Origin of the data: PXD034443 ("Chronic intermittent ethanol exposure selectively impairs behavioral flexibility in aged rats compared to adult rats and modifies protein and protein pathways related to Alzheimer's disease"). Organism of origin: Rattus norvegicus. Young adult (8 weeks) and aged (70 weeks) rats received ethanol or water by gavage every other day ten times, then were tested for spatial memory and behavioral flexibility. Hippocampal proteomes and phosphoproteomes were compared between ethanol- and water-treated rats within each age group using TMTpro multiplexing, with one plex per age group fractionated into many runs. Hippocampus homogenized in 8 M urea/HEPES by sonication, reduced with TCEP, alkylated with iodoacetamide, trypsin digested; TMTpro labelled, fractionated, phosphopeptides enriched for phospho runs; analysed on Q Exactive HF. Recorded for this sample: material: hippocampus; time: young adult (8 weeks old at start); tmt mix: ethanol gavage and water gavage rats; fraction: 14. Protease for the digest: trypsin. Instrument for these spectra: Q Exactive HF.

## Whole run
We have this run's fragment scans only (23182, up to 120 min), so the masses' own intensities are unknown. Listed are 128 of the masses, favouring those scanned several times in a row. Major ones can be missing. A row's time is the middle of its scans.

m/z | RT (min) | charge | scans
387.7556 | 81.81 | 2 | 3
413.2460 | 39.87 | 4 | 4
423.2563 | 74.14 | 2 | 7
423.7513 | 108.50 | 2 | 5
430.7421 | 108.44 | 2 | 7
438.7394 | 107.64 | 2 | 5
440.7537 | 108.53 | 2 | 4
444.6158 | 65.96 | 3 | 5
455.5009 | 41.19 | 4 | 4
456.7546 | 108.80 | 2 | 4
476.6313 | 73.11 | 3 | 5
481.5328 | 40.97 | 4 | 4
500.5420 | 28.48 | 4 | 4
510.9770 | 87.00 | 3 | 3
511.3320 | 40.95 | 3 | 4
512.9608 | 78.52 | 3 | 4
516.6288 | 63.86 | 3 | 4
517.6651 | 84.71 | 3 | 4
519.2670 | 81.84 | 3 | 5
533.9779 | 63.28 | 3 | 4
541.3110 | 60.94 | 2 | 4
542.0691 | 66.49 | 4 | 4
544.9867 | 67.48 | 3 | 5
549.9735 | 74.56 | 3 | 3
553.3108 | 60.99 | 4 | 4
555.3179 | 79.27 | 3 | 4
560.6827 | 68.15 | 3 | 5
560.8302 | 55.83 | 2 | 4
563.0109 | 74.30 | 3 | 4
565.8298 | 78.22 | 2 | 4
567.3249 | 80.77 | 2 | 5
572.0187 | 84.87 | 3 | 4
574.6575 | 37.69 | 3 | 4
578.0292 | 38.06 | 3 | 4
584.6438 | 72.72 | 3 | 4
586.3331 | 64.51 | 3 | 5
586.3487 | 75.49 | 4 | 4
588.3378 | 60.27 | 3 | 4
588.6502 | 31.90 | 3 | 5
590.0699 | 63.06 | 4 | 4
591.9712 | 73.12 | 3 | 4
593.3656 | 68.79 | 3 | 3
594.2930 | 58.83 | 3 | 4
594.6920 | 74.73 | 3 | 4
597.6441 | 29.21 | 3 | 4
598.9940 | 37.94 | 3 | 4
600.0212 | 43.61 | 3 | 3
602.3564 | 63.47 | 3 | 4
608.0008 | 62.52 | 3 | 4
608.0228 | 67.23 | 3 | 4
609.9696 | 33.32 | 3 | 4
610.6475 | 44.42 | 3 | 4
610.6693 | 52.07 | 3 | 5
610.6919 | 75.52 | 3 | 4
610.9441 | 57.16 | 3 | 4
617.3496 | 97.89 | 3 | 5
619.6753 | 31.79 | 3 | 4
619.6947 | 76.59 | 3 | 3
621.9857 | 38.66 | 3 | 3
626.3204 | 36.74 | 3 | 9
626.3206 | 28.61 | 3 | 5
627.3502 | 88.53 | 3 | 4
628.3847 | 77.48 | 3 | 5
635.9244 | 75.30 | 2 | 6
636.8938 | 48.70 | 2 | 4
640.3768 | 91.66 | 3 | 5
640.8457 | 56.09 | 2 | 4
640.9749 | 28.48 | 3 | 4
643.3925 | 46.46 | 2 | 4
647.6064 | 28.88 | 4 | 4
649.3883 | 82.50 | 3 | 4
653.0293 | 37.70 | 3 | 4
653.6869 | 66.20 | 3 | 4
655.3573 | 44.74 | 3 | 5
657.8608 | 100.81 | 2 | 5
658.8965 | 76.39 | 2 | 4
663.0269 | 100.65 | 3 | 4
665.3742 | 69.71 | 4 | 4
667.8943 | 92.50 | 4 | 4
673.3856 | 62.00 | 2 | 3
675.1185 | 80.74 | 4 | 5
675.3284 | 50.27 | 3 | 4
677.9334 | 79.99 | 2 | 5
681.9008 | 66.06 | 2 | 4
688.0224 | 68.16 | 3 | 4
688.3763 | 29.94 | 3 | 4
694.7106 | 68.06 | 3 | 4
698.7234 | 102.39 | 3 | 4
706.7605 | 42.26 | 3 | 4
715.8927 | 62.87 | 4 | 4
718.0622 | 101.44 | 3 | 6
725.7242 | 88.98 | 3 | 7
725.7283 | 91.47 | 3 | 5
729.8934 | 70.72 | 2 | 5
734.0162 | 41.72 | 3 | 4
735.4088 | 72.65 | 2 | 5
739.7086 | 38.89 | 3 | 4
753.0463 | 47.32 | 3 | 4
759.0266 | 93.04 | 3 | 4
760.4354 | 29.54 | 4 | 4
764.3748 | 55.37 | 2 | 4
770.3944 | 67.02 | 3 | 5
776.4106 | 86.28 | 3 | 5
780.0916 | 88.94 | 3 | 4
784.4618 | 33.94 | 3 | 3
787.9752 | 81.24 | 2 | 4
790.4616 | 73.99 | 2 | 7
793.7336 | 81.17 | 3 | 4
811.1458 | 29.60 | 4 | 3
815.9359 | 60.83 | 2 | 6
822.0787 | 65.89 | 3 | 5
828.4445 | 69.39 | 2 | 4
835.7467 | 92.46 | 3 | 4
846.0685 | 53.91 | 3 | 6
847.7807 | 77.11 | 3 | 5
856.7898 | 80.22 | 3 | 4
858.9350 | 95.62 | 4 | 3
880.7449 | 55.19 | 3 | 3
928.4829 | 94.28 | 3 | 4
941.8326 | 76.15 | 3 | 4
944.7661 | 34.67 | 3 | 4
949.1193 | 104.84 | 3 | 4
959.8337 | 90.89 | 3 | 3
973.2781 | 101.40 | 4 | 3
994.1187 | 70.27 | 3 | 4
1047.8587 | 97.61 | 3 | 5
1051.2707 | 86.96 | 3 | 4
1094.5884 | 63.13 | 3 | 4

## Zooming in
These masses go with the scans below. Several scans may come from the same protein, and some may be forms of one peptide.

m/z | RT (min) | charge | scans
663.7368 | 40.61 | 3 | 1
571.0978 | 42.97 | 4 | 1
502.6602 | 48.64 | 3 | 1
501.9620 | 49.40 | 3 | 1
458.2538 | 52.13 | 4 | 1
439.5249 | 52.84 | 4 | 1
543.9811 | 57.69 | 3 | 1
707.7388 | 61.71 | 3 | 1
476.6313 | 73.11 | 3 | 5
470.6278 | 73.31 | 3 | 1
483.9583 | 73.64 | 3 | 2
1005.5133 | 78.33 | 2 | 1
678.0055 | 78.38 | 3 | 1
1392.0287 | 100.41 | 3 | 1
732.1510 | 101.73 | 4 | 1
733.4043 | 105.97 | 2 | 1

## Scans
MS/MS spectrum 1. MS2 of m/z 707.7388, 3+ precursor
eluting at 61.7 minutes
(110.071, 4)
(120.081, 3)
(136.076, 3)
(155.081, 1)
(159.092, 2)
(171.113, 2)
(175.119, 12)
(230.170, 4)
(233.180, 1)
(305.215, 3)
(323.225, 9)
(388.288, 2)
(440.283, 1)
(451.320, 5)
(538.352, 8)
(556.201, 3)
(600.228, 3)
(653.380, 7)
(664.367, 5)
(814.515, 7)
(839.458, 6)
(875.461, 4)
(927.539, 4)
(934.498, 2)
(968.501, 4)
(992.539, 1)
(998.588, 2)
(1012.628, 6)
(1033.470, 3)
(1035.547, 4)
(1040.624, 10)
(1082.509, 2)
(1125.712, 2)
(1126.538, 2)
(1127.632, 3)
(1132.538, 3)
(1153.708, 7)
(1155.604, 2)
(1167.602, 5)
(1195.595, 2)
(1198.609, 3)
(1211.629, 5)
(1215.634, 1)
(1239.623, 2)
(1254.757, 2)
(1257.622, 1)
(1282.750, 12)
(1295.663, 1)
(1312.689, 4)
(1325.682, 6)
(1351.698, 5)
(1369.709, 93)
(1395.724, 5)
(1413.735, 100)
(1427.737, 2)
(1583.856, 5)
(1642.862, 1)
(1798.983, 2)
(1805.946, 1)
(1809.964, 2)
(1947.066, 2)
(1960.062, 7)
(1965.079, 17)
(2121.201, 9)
Best candidate: no confident match

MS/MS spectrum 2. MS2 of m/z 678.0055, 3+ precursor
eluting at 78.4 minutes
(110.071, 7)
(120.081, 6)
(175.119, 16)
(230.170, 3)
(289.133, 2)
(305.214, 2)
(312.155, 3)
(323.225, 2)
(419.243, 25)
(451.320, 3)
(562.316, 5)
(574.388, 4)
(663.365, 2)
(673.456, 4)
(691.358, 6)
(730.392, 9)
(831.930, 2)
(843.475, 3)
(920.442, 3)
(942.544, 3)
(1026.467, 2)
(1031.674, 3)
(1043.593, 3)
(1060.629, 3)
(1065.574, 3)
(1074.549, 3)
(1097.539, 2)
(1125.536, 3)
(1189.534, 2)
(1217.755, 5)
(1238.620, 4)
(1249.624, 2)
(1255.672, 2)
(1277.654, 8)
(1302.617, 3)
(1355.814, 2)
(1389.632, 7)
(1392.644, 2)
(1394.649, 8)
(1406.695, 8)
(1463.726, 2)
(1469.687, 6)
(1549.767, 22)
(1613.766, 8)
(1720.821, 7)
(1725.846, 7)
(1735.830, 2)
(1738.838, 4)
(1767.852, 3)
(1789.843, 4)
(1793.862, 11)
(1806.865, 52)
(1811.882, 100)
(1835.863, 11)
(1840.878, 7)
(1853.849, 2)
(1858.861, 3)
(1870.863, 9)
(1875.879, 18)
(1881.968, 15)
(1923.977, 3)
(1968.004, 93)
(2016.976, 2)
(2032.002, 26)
Best candidate: [+304.2071]-GAEEM[+15.9949]ETVIPVDIMR and a sodium ion in place of a proton (+21.982 Da), position not fixed by the fragments
Probability: 40%
Protein: Parkinson disease protein 7 homolog (Park7, O88767), if the peptide is right
Fragment annotation:
  175.119 y_1
  289.133 y_2-17
  305.214 cleaved tag
  419.243 y_3
  562.316 b_3
  663.365 a_4
  691.358 b_4
  730.392 y_6
  843.475 y_7
  942.544 y_8
  1026.467 b_7-64
  1043.593 y_9
  1125.536 b_8-64
  1189.534 b_8
  1238.620 b_9-64
  1277.654 y_11-64
  1302.617 b_9
  1406.695 y_12-64
  1549.767 b_12-64
  1613.766 b_12
  2032.002 prec

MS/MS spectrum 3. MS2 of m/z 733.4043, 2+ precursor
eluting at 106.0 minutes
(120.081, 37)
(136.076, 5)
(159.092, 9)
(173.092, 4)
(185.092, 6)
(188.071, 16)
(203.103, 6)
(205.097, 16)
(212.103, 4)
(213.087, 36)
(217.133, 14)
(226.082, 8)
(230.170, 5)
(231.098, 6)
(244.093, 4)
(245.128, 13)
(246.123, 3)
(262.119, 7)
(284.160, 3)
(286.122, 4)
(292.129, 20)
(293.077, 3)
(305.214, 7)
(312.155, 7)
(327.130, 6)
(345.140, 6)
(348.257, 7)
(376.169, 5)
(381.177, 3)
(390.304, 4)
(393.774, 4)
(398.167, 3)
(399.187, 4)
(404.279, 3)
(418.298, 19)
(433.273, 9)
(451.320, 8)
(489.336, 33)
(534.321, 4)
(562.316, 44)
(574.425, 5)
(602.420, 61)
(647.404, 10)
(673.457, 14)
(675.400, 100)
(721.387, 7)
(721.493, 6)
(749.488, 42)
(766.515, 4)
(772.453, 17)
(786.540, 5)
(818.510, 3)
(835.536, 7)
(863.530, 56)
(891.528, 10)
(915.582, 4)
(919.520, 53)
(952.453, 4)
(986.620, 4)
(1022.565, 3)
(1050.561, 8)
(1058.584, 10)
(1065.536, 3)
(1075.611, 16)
Best candidate: [+304.2071]-LALFNPDVSW
Probability: 99%
Protein: Cytochrome c oxidase subunit NDUFA4 (Ndufa4, A6IDY9)
Fragment annotation:
  120.081 imm. F
  159.092 imm. W
  205.097 y_1
  292.129 y_2
  305.214 cleaved tag
  312.155 int PDV
  327.130 int NPD
  390.304 a_1
  399.187 int PDVS
  418.298 b_1
  489.336 b_2
  574.425 a_3
  602.420 b_3
  721.493 a_4
  749.488 b_4
  835.536 a_5
  863.530 b_5
  1058.584 b_7-17
  1075.611 b_7

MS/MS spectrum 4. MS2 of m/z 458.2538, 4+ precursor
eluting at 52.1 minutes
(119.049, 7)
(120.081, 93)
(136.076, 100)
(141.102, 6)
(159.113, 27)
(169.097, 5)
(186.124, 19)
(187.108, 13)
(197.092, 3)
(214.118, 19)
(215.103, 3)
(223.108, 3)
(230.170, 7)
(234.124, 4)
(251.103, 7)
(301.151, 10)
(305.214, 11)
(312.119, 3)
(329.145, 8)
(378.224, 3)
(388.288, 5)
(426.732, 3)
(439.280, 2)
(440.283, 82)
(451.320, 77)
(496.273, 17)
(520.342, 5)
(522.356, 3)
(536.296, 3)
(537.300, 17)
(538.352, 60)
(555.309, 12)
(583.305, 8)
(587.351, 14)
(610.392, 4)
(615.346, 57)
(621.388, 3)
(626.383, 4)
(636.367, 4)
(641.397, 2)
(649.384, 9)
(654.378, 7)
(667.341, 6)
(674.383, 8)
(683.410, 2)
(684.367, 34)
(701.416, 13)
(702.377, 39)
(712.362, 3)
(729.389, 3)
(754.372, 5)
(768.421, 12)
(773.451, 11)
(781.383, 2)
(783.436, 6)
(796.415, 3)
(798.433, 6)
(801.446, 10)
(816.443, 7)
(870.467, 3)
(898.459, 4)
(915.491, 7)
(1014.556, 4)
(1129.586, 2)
Best candidate: [+304.2071]-FYSVNVDYSK[+304.2071]
Probability: 99%
Protein: Cytochrome c oxidase subunit NDUFA4 (Ndufa4, A6IDY9)
Fragment annotation:
  120.081 imm. F
  136.076 imm. Y
  159.113 int SV-28
  169.097 int SV-18
  186.124 int VN-28
  187.108 int SV
  214.118 int VN
  215.103 int VD
  223.108 int YS-28
  251.103 int YS
  301.151 int SVN
  305.214 cleaved tag
  329.145 int NVD
  451.320 y_1
  520.342 y_2-18
  538.352 y_2
  587.351 a_2
  615.346 b_2
  674.383 a_3
  683.410 y_3-18
  684.367 b_3-18
  701.416 y_3
  702.377 b_3
  773.451 a_4
  783.436 b_4-18
  798.433 y_4-18
  801.446 b_4
  816.443 y_4
  898.459 b_5-17
  915.491 b_5
  1014.556 b_6
  1129.586 b_7

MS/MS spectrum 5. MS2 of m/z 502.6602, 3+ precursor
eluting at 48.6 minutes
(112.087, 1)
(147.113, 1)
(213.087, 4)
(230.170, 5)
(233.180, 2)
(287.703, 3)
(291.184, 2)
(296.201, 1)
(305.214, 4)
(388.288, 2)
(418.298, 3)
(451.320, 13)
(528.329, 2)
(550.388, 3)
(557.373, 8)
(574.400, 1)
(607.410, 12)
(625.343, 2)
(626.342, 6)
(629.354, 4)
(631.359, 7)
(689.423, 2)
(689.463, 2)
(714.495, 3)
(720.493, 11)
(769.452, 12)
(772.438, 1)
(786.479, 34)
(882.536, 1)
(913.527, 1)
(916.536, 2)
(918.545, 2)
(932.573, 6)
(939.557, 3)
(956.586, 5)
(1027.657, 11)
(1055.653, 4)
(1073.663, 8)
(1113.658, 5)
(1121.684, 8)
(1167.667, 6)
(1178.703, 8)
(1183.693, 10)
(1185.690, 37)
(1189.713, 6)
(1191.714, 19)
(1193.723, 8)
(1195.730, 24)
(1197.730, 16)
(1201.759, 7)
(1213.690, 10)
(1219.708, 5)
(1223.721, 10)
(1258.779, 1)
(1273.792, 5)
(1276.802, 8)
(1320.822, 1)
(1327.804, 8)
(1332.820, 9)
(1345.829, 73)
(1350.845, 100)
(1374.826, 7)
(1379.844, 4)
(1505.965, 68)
Best candidate: [+304.2071]-LRPDIGVK[+304.2071]
Probability: 90%
Fragment annotation:
  112.087 imm. R-17
  287.703 b_2(2+)
  305.214 cleaved tag
  418.298 b_1
  451.320 y_1
  528.329 b_7(2+)
  550.388 y_2
  557.373 b_2-17
  574.400 b_2
  607.410 y_3
  720.493 y_4
  769.452 b_4-17
  786.479 b_4
  882.536 b_5-17
  932.573 y_6
  939.557 b_6-17
  956.586 b_6
  1027.657 a_7
  1055.653 b_7
  1505.965 prec

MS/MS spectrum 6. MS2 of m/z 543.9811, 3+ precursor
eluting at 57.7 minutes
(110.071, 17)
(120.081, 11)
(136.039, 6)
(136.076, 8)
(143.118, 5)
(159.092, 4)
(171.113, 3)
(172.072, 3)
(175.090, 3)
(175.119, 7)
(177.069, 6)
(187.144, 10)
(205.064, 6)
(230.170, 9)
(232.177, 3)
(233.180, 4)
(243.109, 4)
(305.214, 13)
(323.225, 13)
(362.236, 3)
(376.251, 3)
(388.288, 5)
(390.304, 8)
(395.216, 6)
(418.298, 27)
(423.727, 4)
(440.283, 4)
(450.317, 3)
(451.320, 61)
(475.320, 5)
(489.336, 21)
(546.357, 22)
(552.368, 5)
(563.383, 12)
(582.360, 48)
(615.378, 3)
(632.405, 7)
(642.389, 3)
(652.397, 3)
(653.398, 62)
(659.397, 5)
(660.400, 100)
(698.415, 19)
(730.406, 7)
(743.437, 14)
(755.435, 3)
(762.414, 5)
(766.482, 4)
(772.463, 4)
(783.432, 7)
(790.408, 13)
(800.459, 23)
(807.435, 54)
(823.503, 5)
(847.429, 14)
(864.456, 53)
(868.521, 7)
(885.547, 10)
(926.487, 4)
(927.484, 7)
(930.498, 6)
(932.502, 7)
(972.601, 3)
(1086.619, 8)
Best candidate: [+304.2071]-IAGNM[+15.9949]GLAMK[+304.2071]
Probability: 99%
Protein: Sterol carrier protein 2 (Scp2, P11915)
Fragment annotation:
  143.118 int GL-28
  171.113 int GL
  172.072 int GN
  177.069 int M[+15.9949]G-28
  205.064 int M[+15.9949]G
  243.109 int AGN
  305.214 cleaved tag
  390.304 a_1
  418.298 b_1
  451.320 y_1
  489.336 b_2
  546.357 b_3
  582.360 y_2
  632.405 a_4
  642.389 b_4-18
  653.398 y_3
  660.400 b_4
  743.437 b_5-64
  766.482 y_4
  790.408 b_5-17
  800.459 b_6-64
  807.435 b_5
  823.503 y_5
  847.429 b_6-17
  864.456 b_6

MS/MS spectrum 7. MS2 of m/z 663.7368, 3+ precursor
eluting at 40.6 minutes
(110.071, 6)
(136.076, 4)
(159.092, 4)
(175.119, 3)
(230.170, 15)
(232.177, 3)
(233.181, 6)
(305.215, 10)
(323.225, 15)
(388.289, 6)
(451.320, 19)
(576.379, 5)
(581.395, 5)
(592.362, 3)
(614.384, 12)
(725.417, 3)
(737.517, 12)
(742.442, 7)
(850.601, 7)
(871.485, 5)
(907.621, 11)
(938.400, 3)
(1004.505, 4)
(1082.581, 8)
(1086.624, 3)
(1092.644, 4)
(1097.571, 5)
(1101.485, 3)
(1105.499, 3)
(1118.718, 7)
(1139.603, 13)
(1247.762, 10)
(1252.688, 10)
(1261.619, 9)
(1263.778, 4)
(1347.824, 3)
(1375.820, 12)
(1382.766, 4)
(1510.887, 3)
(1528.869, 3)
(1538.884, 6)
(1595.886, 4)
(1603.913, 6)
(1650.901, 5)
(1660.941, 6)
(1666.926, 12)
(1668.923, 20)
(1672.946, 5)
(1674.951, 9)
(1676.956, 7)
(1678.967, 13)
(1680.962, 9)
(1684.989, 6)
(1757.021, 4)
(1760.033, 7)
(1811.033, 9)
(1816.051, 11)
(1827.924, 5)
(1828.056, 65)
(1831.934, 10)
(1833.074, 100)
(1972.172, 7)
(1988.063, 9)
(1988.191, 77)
Best candidate: [+304.2071]-K[+304.2071]LGPNEQYK[+304.2071]
Probability: 99%
Protein: Cytochrome c oxidase subunit NDUFA4 (Ndufa4, A6IDY9)
Fragment annotation:
  136.076 imm. Y
  305.215 cleaved tag
  451.320 y_1
  614.384 y_2
  725.417 y_3-17
  737.517 b_1
  742.442 y_3
  850.601 b_2
  871.485 y_4
  907.621 b_3
  1082.581 y_6
  1118.718 b_5
  1139.603 y_7
  1247.762 b_6
  1252.688 y_8
  1347.824 a_7
  1375.820 b_7
  1510.887 a_8
  1538.884 b_8

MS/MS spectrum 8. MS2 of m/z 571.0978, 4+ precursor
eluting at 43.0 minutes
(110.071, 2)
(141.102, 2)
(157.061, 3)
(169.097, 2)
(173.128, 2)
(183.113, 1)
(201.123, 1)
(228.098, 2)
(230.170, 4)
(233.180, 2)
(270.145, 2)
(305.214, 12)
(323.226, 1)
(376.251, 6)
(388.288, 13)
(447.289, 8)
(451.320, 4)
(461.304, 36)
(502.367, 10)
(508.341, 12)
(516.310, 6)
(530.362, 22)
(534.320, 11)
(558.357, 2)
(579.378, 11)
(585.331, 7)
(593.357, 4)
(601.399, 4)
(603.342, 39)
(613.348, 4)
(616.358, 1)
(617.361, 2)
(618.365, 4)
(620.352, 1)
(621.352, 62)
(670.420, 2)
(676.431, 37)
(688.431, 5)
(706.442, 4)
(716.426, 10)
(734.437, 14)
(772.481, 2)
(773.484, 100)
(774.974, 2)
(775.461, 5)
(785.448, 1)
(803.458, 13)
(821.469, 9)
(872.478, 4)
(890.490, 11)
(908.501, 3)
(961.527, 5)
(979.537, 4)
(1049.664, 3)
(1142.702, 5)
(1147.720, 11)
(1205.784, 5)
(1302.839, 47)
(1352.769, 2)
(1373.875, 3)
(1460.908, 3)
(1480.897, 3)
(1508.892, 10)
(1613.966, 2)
Best candidate: [+304.2071]-AASSISSAPK[+304.2071]PPAGK[+304.2071]
Probability: 99%
Protein: Microtubule-associated protein (Map4, A0A8I6ART8)
Fragment annotation:
  141.102 int AP-28
  169.097 int AP
  173.128 int SI-28
  183.113 int SI-18
  201.123 int SI
  305.214 cleaved tag
  376.251 b_1
  447.289 b_2
  451.320 y_1
  502.367 int PK[+304.2071]-28
  508.341 y_2
  516.310 b_3-18
  530.362 int PK[+304.2071]
  534.320 b_3
  579.378 y_3
  593.357 a_4
  601.399 int APK[+304.2071]
  603.342 b_4-18
  621.352 b_4
  676.431 y_4
  688.431 int SAPK[+304.2071]
  706.442 a_5
  716.426 b_5-18
  734.437 b_5
  773.484 y_5
  803.458 b_6-18
  821.469 b_6
  890.490 b_7-18
  908.501 b_7
  961.527 b_8-18
  979.537 b_8
  1205.784 y_6
  1302.839 y_7
  1373.875 y_8
  1460.908 y_9
  1480.897 a_10
  1508.892 b_10

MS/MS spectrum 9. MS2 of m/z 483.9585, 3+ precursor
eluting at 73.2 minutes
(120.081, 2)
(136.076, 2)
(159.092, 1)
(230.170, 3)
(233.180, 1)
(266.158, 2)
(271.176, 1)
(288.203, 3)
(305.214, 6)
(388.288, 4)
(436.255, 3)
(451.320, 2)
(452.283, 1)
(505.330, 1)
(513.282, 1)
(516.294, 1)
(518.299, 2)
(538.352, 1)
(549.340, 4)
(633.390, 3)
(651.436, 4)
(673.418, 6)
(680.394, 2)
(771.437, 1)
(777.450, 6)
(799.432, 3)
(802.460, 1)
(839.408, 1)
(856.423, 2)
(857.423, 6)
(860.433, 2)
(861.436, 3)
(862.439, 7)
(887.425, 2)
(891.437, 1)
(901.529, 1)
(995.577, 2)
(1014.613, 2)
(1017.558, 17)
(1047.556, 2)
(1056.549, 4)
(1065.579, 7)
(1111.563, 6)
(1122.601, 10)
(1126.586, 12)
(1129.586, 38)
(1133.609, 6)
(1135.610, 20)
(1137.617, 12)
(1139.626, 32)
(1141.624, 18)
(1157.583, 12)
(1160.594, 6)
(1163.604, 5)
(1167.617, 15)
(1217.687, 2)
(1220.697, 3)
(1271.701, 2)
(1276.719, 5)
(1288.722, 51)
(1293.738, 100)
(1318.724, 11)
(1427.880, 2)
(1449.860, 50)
Best candidate: [+304.2071]-MLVELSK[+304.2071] + a sodium ion in place of a proton (+21.982 Da) (site open)
Probability: 40%
Protein: T-complex protein 1 subunit delta (Cct4, Q7TPB1), if the peptide is right
Fragment annotation:
  305.214 cleaved tag
  436.255 b_1
  451.320 y_1
  538.352 y_2
  549.340 b_2
  651.436 y_3
  771.437 a_4
  799.432 b_4
  802.460 y_4
  901.529 y_5
  1014.613 y_6
  1449.860 prec

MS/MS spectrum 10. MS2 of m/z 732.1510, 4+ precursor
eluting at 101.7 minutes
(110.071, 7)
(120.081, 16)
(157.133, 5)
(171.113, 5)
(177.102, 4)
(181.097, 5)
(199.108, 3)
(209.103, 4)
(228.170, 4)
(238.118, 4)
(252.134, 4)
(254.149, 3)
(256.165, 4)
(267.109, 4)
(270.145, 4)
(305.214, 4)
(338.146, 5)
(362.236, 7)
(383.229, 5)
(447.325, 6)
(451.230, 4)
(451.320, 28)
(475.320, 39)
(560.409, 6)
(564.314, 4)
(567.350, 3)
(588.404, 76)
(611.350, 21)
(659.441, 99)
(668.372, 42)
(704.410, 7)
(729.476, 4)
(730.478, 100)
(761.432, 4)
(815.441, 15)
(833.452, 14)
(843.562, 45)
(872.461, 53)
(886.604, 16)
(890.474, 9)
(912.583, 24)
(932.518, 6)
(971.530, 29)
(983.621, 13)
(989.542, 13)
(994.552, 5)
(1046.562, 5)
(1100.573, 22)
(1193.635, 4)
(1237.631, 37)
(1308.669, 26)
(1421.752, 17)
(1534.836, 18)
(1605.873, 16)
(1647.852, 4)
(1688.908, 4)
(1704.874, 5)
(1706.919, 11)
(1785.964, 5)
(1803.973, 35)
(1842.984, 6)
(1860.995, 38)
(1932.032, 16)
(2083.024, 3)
Best candidate: [+304.2071]-GLIAAIC[+47.9847]AGPTALLAHEVGFGC[+57.0215]K[+304.2071]
Probability: 90%
Protein: Parkinson disease protein 7 homolog (Park7, O88767)
Fragment annotation:
  110.071 imm. H
  120.081 imm. F
  171.113 int PT-28
  181.097 int PT-18
  199.108 int PT
  209.103 int AH
  252.134 int PTA-18
  256.165 int IAA
  267.109 int HE
  270.145 int PTA
  305.214 cleaved tag
  338.146 int AHE
  362.236 b_1
  383.229 int PTAL
  447.325 a_2
  451.230 int LAHE
  451.320 y_1
  475.320 b_2
  560.409 a_3
  567.350 int PTALLA
  588.404 b_3
  611.350 y_2
  659.441 b_4
  668.372 y_3
  730.478 b_5
  815.441 y_4
  843.562 b_6
  872.461 y_5
  971.530 y_6
  994.552 b_7
  1100.573 y_7
  1237.631 y_8
  1308.669 y_9
  1421.752 y_10
  1534.836 y_11
  1605.873 y_12
  1688.908 y_13-18
  1706.919 y_13
  1785.964 y_14-18
  1803.973 y_14
  1842.984 y_15-18
  1860.995 y_15
  1932.032 y_16
  2083.024 y_17

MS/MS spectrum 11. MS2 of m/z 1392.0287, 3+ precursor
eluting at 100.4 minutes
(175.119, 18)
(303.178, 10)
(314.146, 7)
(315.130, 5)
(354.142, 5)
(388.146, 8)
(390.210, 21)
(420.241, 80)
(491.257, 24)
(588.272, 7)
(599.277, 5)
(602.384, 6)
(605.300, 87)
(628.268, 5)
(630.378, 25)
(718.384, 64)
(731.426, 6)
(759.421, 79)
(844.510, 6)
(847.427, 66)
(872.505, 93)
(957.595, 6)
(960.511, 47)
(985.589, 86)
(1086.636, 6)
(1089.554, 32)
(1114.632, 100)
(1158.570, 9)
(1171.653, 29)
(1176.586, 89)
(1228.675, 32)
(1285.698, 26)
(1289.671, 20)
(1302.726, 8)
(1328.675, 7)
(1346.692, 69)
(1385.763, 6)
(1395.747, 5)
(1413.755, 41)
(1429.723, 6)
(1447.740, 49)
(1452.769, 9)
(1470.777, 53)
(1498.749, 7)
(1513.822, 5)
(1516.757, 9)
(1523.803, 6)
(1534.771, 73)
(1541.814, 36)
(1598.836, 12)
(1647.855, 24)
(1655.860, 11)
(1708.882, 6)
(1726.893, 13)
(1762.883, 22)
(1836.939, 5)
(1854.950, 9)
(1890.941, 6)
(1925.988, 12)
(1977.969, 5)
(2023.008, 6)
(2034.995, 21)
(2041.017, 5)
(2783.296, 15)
Best candidate: [+304.2071]-DPLELLEGGGQGAGGAQADVGSQDLSTGLSELEINTSQR
Probability: 99%
Protein: Protein phosphatase 1F (Ppm1f, Q9WVR7)
Fragment annotation:
  175.119 y_1
  303.178 y_2
  314.146 int GQGA
  315.130 int QAD
  388.146 int GSQD
  390.210 y_3
  420.241 b_1
  491.257 y_4
  588.272 y_5-17
  602.384 a_3
  605.300 y_5
  630.378 b_3
  718.384 y_6
  731.426 a_4
  759.421 b_4
  844.510 a_5
  847.427 y_7
  872.505 b_5
  957.595 a_6
  960.511 y_8
  985.589 b_6
  1086.636 a_7
  1089.554 y_9
  1114.632 b_7
  1158.570 y_10-18
  1171.653 b_8
  1176.586 y_10
  1228.675 b_9
  1285.698 b_10
  1289.671 y_11
  1328.675 y_12-18
  1346.692 y_12
  1385.763 a_11
  1395.747 b_11-18
  1413.755 b_11
  1429.723 y_13-18
  1447.740 y_13
  1452.769 b_12-18
  1470.777 b_12
  1513.822 a_13
  1516.757 y_14-18
  1523.803 b_13-18
  1534.771 y_14
  1541.814 b_13
  1598.836 b_14
  1647.855 y_15
  1655.860 b_15
  1708.882 b_16-18
  1726.893 b_16
  1762.883 y_16
  1836.939 b_17-18
  1854.950 b_17
  1890.941 y_17
  1925.988 b_18
  1977.969 y_18
  2023.008 b_19-18
  2034.995 y_19
  2041.017 b_19

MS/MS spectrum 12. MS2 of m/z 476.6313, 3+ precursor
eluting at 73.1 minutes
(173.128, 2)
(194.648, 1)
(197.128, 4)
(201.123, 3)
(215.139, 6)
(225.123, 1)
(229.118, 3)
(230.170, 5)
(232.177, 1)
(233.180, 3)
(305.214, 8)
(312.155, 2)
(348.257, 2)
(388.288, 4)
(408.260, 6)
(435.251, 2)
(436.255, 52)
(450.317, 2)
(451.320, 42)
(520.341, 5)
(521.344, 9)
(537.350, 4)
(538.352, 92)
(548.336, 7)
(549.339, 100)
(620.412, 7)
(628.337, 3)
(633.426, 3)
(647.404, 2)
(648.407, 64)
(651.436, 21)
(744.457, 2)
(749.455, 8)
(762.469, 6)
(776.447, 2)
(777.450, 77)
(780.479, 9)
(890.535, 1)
Best candidate: [+304.2071]-MLVELSK[+304.2071]
Probability: 95%
Other candidates: [+304.2071]-LMVELSK[+304.2071] (prob. 5%)
Protein: T-complex protein 1 subunit delta (Cct4, Q7TPB1)
Fragment annotation for the first candidate:
  173.128 int LS-28
  201.123 int LS
  229.118 int VE
  305.214 cleaved tag
  408.260 a_1
  436.255 b_1
  451.320 y_1
  520.341 y_2-18
  521.344 a_2
  538.352 y_2
  549.339 b_2
  620.412 a_3
  633.426 y_3-18
  648.407 b_3
  651.436 y_3
  749.455 a_4
  762.469 y_4-18
  777.450 b_4
  780.479 y_4
  890.535 b_5

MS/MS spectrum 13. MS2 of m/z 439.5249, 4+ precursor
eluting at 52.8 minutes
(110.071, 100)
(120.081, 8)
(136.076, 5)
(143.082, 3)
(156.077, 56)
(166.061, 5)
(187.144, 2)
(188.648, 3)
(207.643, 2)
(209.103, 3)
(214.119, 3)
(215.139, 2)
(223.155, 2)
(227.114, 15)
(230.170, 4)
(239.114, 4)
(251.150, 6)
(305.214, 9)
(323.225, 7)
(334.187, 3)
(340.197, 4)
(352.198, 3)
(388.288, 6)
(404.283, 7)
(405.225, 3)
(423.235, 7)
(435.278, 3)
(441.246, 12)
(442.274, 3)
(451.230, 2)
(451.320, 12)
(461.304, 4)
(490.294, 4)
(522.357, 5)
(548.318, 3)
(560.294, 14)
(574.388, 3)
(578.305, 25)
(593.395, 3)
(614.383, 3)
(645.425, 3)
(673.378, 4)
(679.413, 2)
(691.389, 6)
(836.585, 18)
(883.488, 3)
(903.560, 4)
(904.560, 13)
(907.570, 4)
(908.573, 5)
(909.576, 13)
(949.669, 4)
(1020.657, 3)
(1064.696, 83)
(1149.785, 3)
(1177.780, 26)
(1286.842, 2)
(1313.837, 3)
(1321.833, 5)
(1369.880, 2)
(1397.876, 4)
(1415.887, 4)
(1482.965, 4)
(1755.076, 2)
Best candidate: [+304.2071]-VK[+304.2071]LDIHTLAH
Probability: 99%
Protein: GTPase activating protein and VPS9 domains 1 (Gapvd1, A0A8I5Y674)
Fragment annotation:
  110.071 imm. H
  156.077 y_1
  187.144 int TL-28
  209.103 y_2-18
  215.139 int TL
  223.155 int IH-28
  227.114 y_2
  239.114 int HT
  251.150 int IH
  305.214 cleaved tag
  334.187 int IHT-18
  340.197 y_3
  352.198 int IHT
  404.283 b_1
  423.235 y_4-18
  441.246 y_4
  560.294 y_5-18
  578.305 y_5
  673.378 y_6-18
  691.389 y_6
  836.585 b_2
  949.669 b_3
  1064.696 b_4
  1149.785 a_5
  1177.780 b_5
  1397.876 b_7-18
  1415.887 b_7
  1755.076 prec

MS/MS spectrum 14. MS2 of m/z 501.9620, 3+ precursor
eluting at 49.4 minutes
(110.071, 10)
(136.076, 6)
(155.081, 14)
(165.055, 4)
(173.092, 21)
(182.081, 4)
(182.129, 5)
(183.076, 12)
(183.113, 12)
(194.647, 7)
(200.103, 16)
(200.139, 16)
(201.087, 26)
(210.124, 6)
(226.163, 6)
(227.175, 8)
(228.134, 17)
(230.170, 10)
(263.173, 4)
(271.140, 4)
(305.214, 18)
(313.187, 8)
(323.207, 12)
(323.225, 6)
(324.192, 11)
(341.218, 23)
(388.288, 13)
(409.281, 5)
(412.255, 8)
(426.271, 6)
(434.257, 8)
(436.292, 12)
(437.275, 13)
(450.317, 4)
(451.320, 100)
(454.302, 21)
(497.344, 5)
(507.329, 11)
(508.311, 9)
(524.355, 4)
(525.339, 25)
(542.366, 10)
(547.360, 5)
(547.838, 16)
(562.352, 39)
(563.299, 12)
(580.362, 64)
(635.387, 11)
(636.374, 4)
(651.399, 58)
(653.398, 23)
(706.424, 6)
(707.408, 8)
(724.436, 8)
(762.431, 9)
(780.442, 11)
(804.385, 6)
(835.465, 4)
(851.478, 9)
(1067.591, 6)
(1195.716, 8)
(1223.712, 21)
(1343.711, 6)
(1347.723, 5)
Best candidate: QVLLAQAEAEK[+304.2071]
Probability: 99%
Protein: Flotillin-2 (Flot2, Q9Z2S9)
Fragment annotation:
  173.092 int AE-28
  183.076 int AE-18
  200.103 int AQ
  200.139 a_2
  201.087 int AE
  210.124 b_2-18
  226.163 y_1(2+)
  227.175 int LL
  228.134 b_2
  271.140 int AQA
  305.214 cleaved tag
  313.187 int LAQ
  323.207 b_3-18
  324.192 b_3-17
  341.218 b_3
  426.271 int LLAQ
  436.292 b_4-18
  437.275 b_4-17
  451.320 y_1
  454.302 b_4
  497.344 a_5
  507.329 b_5-18
  508.311 b_5-17
  525.339 b_5
  562.352 y_2-18
  580.362 y_2
  635.387 b_6-18
  636.374 b_6-17
  651.399 y_3
  653.398 b_6
  706.424 b_7-18
  707.408 b_7-17
  724.436 b_7
  762.431 y_4-18
  780.442 y_4
  835.465 b_8-18
  851.478 y_5

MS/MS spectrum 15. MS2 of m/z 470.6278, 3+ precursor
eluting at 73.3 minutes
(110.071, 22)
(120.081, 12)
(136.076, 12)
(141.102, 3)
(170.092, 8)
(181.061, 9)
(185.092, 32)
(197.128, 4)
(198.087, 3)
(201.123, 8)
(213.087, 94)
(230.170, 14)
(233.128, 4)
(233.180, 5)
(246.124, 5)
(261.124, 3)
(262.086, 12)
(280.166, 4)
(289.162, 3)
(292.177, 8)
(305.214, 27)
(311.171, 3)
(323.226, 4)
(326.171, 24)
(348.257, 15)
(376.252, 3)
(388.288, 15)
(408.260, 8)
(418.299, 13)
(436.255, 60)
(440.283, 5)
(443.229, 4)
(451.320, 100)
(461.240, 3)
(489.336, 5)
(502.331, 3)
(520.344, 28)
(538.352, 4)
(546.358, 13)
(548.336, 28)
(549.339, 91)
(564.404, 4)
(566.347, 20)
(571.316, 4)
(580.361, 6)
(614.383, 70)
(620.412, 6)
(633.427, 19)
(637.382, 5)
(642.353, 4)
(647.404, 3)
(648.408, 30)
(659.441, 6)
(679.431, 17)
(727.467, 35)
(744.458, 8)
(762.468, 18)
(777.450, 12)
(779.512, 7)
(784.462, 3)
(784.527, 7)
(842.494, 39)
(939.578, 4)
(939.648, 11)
Compared with scan 12, the neutral mass is about 18.01 Da lighter. Shared peaks include that scan's b_1, b_2, b_3, b_4 and y_1. Moved by the same mass: scan 12's y_2 to 520.344, y_3 to 633.427, y_4 to 762.468.
Best candidate: [+304.2071]-MLVELS[-18.0106]K[+304.2071]
Probability: 90%
Protein: T-complex protein 1 subunit delta (Cct4, Q7TPB1)
Fragment annotation:
  305.214 cleaved tag
  408.260 a_1
  436.255 b_1
  451.320 y_1
  502.331 y_2-18
  520.344 y_2
  549.339 b_2
  620.412 a_3
  633.427 y_3
  648.408 b_3
  744.458 y_4-18
  762.468 y_4
  777.450 b_4

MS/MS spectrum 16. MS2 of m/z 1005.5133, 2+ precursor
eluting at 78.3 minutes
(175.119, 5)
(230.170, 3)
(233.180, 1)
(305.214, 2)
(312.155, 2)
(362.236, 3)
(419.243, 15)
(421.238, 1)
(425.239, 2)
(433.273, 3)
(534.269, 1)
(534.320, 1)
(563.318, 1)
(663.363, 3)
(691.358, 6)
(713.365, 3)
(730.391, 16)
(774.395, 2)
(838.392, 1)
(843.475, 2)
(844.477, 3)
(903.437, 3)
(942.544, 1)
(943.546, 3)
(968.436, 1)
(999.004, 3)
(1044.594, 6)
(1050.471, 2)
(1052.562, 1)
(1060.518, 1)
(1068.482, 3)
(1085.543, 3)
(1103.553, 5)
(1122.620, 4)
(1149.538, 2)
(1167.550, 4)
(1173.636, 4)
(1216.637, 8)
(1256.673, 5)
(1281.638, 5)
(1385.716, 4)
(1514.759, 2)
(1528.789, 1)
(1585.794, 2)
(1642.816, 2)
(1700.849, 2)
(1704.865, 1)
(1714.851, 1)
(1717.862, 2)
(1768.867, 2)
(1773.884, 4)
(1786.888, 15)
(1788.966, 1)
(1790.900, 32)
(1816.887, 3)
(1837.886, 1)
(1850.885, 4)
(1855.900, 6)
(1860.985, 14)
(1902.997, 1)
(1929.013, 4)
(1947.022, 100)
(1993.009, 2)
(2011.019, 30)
Best candidate: [+304.2071]-GAEEM[+15.9949]ETVIPVDIMR
Probability: 99%
Protein: Parkinson disease protein 7 homolog (Park7, O88767)
Fragment annotation:
  175.119 y_1
  305.214 cleaved tag
  362.236 b_1
  419.243 y_3
  433.273 b_2
  534.269 y_4
  534.320 a_3
  663.363 a_4
  691.358 b_4
  713.365 y_6-17
  730.391 y_6
  774.395 b_5-64
  838.392 b_5
  843.475 y_7
  903.437 b_6-64
  942.544 y_8
  1050.471 b_7-18
  1068.482 b_7
  1103.553 b_8-64
  1149.538 b_8-18
  1167.550 b_8
  1216.637 b_9-64
  1704.865 b_13

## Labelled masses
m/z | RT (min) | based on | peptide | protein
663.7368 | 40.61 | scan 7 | [+304.2071]-K[+304.2071]LGPNEQYK[+304.2071] | Ndufa4
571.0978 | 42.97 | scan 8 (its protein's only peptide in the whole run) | [+304.2071]-AASSISSAPK[+304.2071]PPAGK[+304.2071] | Map4 (rests on one peptide)
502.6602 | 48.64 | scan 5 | [+304.2071]-LRPDIGVK[+304.2071] | -
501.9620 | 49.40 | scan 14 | QVLLAQAEAEK[+304.2071] | Flot2
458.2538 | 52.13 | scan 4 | [+304.2071]-FYSVNVDYSK[+304.2071] | Ndufa4
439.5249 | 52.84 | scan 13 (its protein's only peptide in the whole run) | [+304.2071]-VK[+304.2071]LDIHTLAH | Gapvd1 (rests on one peptide)
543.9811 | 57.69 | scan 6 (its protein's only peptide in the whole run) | [+304.2071]-IAGNM[+15.9949]GLAMK[+304.2071] | Scp2 (rests on one peptide)
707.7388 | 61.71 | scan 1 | not assigned | -
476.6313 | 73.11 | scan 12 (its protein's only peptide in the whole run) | [+304.2071]-MLVELSK[+304.2071] | Cct4 (rests on one peptide)
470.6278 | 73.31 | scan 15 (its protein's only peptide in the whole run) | [+304.2071]-MLVELS[-18.0106]K[+304.2071] | Cct4 (rests on one peptide)
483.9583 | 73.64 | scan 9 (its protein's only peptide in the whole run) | [+304.2071]-MLVELSK[+304.2071] plus a sodium ion in place of a proton (+21.982 Da), site not determined (only a guess) | Cct4, if the peptide is right (rests on one peptide)
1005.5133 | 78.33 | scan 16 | [+304.2071]-GAEEM[+15.9949]ETVIPVDIMR | Park7
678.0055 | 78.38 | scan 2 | [+304.2071]-GAEEM[+15.9949]ETVIPVDIMR with a sodium ion in place of a proton (+21.982 Da) (unlocalised) (only a guess) | Park7, if the peptide is right
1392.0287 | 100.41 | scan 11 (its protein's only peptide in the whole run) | [+304.2071]-DPLELLEGGGQGAGGAQADVGSQDLSTGLSELEINTSQR | Ppm1f (rests on one peptide)
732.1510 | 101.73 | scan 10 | [+304.2071]-GLIAAIC[+47.9847]AGPTALLAHEVGFGC[+57.0215]K[+304.2071] | Park7
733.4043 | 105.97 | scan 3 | [+304.2071]-LALFNPDVSW | Ndufa4

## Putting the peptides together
- Scans 3, 4 and 7: 3 peptides of Cytochrome c oxidase subunit NDUFA4 (Ndufa4, A6IDY9). These scans cover residues 36-45 and 56-74 of its 82 residues.
- Scans 10 and 16: 2 peptides of Parkinson disease protein 7 homolog (Park7, O88767). These scans cover residues 13-27 and 100-122 of its 189 residues. Scan 2 may belong here too.